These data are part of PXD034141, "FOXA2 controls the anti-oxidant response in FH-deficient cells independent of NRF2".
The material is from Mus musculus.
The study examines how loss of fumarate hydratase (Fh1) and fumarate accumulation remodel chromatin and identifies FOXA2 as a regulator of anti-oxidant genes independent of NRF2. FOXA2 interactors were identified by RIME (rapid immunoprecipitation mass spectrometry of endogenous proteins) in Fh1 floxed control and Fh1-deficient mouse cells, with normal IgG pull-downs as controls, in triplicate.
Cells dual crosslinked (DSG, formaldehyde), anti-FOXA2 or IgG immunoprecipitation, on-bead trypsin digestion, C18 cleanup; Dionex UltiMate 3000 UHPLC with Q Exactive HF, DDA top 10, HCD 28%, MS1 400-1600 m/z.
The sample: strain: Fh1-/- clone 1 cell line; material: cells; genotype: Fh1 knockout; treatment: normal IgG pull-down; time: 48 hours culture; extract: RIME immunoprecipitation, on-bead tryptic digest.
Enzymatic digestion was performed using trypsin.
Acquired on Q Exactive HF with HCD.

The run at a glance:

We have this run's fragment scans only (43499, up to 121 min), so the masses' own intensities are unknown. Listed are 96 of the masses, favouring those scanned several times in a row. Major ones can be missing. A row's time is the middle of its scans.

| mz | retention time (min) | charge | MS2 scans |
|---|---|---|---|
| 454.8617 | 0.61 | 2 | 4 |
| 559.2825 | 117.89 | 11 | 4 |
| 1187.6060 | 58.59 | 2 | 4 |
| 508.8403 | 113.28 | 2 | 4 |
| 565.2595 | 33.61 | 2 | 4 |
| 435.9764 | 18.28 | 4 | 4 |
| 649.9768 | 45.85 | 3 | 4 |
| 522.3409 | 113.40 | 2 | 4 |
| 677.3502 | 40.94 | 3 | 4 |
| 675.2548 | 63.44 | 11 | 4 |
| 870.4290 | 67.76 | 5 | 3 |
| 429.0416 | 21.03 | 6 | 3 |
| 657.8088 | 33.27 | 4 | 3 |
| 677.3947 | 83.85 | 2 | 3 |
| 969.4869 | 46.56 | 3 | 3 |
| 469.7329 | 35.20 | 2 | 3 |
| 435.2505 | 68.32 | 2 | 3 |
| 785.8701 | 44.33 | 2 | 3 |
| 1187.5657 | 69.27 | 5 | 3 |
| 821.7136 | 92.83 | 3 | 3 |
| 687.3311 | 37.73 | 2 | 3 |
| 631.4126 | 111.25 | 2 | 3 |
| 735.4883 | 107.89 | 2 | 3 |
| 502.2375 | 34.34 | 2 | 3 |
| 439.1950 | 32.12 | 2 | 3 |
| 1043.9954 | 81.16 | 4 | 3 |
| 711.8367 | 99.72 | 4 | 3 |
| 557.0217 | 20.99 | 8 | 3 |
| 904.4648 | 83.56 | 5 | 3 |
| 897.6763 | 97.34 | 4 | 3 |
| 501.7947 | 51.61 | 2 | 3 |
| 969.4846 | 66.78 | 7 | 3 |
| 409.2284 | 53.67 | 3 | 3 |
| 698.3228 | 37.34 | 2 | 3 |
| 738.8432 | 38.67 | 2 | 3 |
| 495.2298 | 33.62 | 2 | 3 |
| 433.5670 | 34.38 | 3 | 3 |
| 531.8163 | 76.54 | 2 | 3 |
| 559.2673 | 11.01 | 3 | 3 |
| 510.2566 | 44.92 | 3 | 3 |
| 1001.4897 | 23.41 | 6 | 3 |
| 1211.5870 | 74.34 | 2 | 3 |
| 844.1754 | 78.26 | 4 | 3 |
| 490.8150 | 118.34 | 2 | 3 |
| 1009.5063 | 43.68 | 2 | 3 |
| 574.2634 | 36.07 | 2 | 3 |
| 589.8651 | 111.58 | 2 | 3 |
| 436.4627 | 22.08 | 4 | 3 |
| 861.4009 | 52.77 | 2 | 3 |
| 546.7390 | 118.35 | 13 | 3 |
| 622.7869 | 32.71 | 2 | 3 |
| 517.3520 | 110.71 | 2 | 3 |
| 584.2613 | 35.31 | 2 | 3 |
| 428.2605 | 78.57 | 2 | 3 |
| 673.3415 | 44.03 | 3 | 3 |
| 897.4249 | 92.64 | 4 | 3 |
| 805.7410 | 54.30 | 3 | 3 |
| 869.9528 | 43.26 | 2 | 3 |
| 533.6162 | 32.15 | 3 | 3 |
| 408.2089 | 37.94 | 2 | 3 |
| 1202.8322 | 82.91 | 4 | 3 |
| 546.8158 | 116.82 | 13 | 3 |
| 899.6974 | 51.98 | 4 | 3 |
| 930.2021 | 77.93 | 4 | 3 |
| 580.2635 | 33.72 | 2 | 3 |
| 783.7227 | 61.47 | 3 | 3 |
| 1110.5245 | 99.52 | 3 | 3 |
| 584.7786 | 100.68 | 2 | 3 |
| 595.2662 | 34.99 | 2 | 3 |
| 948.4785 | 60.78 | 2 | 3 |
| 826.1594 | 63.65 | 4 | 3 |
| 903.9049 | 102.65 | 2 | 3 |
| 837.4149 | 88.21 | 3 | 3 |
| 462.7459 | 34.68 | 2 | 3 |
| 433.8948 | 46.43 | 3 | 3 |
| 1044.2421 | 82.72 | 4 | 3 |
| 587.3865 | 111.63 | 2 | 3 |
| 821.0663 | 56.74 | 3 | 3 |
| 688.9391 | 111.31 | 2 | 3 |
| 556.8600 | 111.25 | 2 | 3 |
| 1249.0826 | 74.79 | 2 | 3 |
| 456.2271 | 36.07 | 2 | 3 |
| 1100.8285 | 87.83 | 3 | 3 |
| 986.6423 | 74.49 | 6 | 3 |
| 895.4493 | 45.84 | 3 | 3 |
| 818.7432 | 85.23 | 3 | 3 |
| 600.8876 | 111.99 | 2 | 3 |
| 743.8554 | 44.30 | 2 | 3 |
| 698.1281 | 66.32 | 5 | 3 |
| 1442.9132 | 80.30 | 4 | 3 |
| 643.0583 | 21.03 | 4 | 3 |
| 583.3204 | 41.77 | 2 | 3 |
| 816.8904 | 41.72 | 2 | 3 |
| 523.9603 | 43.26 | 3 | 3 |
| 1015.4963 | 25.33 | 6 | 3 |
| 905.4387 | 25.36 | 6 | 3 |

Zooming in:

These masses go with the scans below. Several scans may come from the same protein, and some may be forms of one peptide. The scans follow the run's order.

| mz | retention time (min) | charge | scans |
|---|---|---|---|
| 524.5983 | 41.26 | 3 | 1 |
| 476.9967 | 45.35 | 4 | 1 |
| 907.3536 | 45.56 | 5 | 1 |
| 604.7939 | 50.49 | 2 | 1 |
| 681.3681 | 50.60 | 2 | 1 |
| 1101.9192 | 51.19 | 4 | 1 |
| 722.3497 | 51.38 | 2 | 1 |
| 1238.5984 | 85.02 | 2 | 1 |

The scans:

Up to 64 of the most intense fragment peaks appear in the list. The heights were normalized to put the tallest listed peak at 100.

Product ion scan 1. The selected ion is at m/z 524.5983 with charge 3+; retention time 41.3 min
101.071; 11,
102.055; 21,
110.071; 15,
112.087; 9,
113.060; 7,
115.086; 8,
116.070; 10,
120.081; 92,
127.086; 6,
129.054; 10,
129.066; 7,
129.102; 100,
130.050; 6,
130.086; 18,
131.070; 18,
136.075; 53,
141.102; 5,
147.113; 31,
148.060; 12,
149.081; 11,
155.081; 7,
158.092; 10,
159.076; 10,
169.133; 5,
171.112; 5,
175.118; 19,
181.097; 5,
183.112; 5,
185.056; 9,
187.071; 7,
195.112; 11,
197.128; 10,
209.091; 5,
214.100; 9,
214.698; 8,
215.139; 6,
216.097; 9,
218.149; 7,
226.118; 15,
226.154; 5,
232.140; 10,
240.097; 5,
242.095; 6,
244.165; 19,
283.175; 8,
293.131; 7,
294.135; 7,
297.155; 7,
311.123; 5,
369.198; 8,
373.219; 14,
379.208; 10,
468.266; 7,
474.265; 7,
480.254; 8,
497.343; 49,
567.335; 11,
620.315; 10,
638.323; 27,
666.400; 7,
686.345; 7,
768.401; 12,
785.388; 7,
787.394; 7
Rank 1: KNISQDTFGTTFGR - 0.99
Source protein: Ribosome production factor 2 homolog (Rpf2, Q9JJ80)
Peak labels:
101.07 → imm(Q)
112.09 → imm(R-NH3)
120.08 → imm(F)
158.09 → y1-NH3
175.12 → y1
226.12 → b2-NH3
232.14 → y2
379.21 → y3
480.25 → y4
620.32 → y6-H2O
638.32 → y6
686.35 → b6
785.39 → y7
787.39 → b7

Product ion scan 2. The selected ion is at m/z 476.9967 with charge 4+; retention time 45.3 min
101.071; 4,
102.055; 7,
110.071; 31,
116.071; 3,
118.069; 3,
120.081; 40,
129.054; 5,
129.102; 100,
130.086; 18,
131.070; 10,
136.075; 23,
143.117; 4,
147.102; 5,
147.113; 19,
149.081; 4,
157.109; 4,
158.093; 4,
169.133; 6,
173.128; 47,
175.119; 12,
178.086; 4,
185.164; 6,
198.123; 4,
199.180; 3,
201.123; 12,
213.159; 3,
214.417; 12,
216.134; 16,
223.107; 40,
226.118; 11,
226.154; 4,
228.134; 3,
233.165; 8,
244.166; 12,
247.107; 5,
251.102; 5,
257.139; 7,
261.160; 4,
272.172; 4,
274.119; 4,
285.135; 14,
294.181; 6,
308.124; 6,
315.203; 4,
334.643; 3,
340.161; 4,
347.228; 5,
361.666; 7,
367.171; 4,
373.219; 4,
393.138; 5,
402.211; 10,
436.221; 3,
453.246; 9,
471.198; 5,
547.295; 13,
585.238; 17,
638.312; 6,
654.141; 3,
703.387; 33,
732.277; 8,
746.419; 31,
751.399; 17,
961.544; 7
Rank 1: HFGENM(+15.99)VISKPQNLFK - 0.99
Source protein: Myb-binding protein 1A (Mybbp1a, Q7TPV4)
Peak labels:
101.07 → imm(Q)
102.06 → imm(E)
110.07 → imm(H)
120.08 → imm(F)
129.10 → y1-H2O
130.09 → y1-NH3
147.11 → y1
257.14 → a2
261.16 → y4 2+
285.14 → b2
294.18 → y2
340.16 → internal PQN
453.25 → internal PQNL
471.20 → b4
585.24 → b5
732.28 → b6
746.42 → y6
961.54 → y8

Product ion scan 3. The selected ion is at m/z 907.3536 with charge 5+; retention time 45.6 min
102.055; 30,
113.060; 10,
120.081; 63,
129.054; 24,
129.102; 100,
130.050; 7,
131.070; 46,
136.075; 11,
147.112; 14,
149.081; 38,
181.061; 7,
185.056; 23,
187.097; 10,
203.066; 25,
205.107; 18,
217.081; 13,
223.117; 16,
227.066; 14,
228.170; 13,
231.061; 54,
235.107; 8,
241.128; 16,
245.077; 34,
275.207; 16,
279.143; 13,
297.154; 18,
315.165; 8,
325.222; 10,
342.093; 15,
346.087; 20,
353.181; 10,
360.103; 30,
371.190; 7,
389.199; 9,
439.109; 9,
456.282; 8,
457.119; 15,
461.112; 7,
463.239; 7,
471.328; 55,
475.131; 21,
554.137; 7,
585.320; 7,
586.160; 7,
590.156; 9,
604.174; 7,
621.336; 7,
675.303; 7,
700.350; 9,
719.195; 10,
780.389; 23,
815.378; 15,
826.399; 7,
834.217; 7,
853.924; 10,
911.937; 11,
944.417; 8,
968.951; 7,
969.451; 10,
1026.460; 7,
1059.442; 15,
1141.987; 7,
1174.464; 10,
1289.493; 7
Rank 1: VKLDEDDEDDDEDDEDDEDDDDDDFDEEETEEKVPVKK - 0.90
Source protein: Nucleophosmin (Npm1, Q61937)
Peak labels:
102.06 → imm(E)
120.08 → imm(F)
129.10 → y1-H2O
147.11 → y1
228.17 → b2
275.21 → y2
325.22 → internal KVP
342.09 → internal DED-H2O
346.09 → internal DDD
360.10 → internal DED
456.28 → b4
461.11 → internal DDDD
471.33 → y4
475.13 → internal DEDD
585.32 → b5
700.35 → b6
780.39 → y13 2+
815.38 → b7
853.92 → y14 2+
944.42 → b8
968.95 → y16 2+
969.45 → y16 2+ M+1
1026.46 → y17 2+
1059.44 → b9
1174.46 → b10
1289.49 → b11

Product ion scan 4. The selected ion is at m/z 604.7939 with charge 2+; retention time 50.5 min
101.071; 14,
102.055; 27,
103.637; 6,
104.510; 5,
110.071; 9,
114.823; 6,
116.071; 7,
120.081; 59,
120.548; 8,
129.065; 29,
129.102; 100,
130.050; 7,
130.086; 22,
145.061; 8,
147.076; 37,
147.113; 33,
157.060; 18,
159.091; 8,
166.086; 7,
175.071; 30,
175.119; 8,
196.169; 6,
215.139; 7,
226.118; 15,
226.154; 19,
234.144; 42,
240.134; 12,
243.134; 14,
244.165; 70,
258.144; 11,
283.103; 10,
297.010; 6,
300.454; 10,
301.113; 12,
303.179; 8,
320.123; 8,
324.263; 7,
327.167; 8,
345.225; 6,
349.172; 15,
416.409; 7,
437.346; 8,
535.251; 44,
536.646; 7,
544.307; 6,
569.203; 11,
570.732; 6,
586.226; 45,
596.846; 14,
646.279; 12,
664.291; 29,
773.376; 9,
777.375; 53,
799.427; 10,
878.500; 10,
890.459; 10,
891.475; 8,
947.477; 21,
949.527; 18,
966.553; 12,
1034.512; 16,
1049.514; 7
Rank 1: SSSGLLEWDSK - 0.99
Source protein: Heterogeneous nuclear ribonucleoprotein L (Hnrnpl, Q8R081)
Peak labels:
102.06 → imm(E)
129.10 → y1-H2O
130.09 → y1-NH3
147.08 → a2
147.11 → y1
157.06 → b2-H2O
159.09 → imm(W)
175.07 → b2
234.14 → y2
240.13 → internal SGL-H2O
258.14 → internal SGL
301.11 → b4-H2O
349.17 → y3
535.25 → y4
646.28 → y5-H2O
664.29 → y5
777.38 → y6
890.46 → y7
947.48 → y8
1034.51 → y9

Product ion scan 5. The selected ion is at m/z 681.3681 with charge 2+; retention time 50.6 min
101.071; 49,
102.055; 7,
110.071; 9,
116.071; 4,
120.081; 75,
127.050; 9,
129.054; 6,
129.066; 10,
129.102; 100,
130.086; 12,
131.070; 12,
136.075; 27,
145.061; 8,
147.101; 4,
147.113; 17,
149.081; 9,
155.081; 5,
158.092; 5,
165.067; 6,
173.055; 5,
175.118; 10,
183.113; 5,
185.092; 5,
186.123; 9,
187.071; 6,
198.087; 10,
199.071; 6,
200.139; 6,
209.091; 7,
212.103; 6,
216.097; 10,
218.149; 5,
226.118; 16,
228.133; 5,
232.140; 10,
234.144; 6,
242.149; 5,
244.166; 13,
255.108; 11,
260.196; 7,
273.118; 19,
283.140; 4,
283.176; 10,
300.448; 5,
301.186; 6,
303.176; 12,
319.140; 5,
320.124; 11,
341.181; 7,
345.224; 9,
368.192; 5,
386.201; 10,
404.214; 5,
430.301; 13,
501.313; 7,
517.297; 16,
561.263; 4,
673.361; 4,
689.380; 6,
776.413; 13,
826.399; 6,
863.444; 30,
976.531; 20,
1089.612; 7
Rank 1: GSQLLSSGSDGLLK - 0.99
Source protein: Transducin beta-like protein 3 (Tbl3, Q8C4J7)
Peak labels:
101.07 → imm(Q)
127.05 → b2-H2O
129.10 → y1-H2O
130.09 → y1-NH3
145.06 → b2
147.11 → y1
255.11 → b3-H2O
260.20 → y2
273.12 → b3
368.19 → b4-H2O
386.20 → b4
430.30 → y4
689.38 → y7
776.41 → y8
863.44 → y9
976.53 → y10
1089.61 → y11

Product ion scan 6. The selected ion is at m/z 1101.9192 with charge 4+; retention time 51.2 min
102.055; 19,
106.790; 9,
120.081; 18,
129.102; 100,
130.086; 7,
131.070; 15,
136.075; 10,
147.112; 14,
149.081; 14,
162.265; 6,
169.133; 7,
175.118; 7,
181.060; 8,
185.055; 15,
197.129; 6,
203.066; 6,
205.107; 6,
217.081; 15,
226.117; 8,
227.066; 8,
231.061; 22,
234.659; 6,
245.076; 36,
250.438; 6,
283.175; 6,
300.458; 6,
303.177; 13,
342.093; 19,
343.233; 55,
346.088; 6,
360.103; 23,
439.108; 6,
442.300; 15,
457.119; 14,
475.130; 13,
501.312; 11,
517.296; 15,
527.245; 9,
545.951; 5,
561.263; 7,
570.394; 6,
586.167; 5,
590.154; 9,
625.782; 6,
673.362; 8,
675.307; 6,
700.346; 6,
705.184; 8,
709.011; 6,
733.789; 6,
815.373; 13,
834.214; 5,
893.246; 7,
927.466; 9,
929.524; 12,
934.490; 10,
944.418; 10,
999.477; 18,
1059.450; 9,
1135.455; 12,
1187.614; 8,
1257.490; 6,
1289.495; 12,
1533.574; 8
Against scan 3, the neutral mass is about 128.08 Da lighter. Shared peaks include that scan's b6, b7, b8, b9, b11 and y1.
Rank 1: VKLDEDDEDDDEDDEDDEDDDDDDFDEEETEEKVPVK - 0.90
Source protein: Nucleophosmin (Npm1, Q61937)
Peak labels:
102.06 → imm(E)
120.08 → imm(F)
129.10 → y1-H2O
130.09 → y1-NH3
147.11 → y1
342.09 → internal DED-H2O
343.23 → y3
346.09 → internal DDD
360.10 → internal DED
442.30 → y4
475.13 → internal DEDD
570.39 → y5
700.35 → b6
815.37 → b7
929.52 → y8
944.42 → b8
1059.45 → b9
1187.61 → y10
1289.50 → b11
1533.57 → b13

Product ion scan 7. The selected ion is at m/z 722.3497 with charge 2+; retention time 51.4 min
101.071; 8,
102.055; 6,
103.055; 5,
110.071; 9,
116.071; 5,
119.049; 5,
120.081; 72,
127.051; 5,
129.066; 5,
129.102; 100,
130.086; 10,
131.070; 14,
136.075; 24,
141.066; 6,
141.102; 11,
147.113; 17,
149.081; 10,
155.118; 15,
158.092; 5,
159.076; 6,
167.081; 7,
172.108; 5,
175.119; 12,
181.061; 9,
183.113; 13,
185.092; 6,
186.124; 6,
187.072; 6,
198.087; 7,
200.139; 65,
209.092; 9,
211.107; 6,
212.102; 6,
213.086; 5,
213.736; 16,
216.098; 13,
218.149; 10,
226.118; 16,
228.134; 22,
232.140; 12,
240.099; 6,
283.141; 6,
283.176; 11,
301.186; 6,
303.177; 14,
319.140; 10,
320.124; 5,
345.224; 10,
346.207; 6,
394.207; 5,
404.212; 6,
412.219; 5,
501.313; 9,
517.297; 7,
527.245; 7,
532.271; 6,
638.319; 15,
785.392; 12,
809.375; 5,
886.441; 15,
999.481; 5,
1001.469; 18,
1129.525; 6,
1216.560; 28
Relative to scan 1, this peptide measures about 128.09 Da lighter. Shared peaks include that scan's y1, y2, y6 and y7.
Rank 1: NISQDTFGTTFGR - 0.99
Source protein: Ribosome production factor 2 homolog (Rpf2, Q9JJ80)
Peak labels:
101.07 → imm(Q)
120.08 → imm(F)
158.09 → y1-NH3
175.12 → y1
200.14 → a2
211.11 → b2-NH3
228.13 → b2
232.14 → y2
638.32 → y6
785.39 → y7
886.44 → y8
1001.47 → y9
1129.53 → y10
1216.56 → y11

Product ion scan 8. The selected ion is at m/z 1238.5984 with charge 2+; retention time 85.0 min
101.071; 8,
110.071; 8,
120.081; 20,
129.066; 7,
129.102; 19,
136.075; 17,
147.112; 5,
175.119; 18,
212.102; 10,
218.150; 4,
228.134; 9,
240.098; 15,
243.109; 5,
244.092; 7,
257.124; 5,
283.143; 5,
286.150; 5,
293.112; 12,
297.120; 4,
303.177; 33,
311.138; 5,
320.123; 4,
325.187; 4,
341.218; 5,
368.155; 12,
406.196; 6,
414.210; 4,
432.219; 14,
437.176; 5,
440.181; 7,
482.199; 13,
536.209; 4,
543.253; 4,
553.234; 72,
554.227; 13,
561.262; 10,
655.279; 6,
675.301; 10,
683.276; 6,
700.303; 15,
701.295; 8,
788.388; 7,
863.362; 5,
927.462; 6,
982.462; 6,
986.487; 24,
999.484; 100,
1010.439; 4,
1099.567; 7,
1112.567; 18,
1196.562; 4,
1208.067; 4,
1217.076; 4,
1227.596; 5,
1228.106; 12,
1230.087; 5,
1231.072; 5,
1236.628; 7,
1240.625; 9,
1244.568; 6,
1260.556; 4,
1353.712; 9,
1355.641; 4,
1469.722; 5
Rank 1: EQQNAFYEILQLPNLNEEQR - 0.75
Peak labels:
101.07 → imm(Q)
120.08 → imm(F)
136.08 → imm(Y)
175.12 → y1
212.10 → internal PN
228.13 → internal NL
240.10 → b2-H2O
243.11 → internal QN
244.09 → internal NE
257.12 → internal QQ
283.14 → internal FY-CO
286.15 → y2-NH3
293.11 → internal YE
303.18 → y2
311.14 → internal FY
325.19 → internal LPN
368.16 → b3-H2O
406.20 → internal YEI
414.21 → y3-H2O
432.22 → y3
440.18 → internal FYE
482.20 → b4-H2O
543.25 → y4-H2O
553.23 → b5-H2O
561.26 → y4
675.30 → y5
700.30 → b6-H2O
701.30 → b6-NH3
788.39 → y6
863.36 → b7-H2O
982.46 → y8-NH3
999.48 → y8
1112.57 → y9
1230.09 → p-NH3 2+
1240.63 → y10
1353.71 → y11

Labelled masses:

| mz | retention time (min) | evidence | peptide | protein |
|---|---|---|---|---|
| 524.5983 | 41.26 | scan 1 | KNISQDTFGTTFGR | Rpf2 |
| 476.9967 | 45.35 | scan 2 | HFGENM(+15.99)VISKPQNLFK | Mybbp1a |
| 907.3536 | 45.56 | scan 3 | VKLDEDDEDDDEDDEDDEDDDDDDFDEEETEEKVPVKK | Npm1 |
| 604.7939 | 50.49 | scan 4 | SSSGLLEWDSK | Hnrnpl |
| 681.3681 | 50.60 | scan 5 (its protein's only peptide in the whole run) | GSQLLSSGSDGLLK | Tbl3 (rests on one peptide) |
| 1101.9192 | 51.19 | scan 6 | VKLDEDDEDDDEDDEDDEDDDDDDFDEEETEEKVPVK | Npm1 |
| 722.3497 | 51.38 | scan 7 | NISQDTFGTTFGR | Rpf2 |
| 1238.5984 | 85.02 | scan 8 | EQQNAFYEILQLPNLNEEQR (uncertain) | - |

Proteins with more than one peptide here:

- Scans 1 and 7: 2 peptides of Ribosome production factor 2 homolog (Rpf2, Q9JJ80). These scans cover residues 252-265 of its 306 residues.
- Scans 3 and 6: 2 peptides of Nucleophosmin (Npm1, Q61937). These scans cover residues 156-193 of its 292 residues.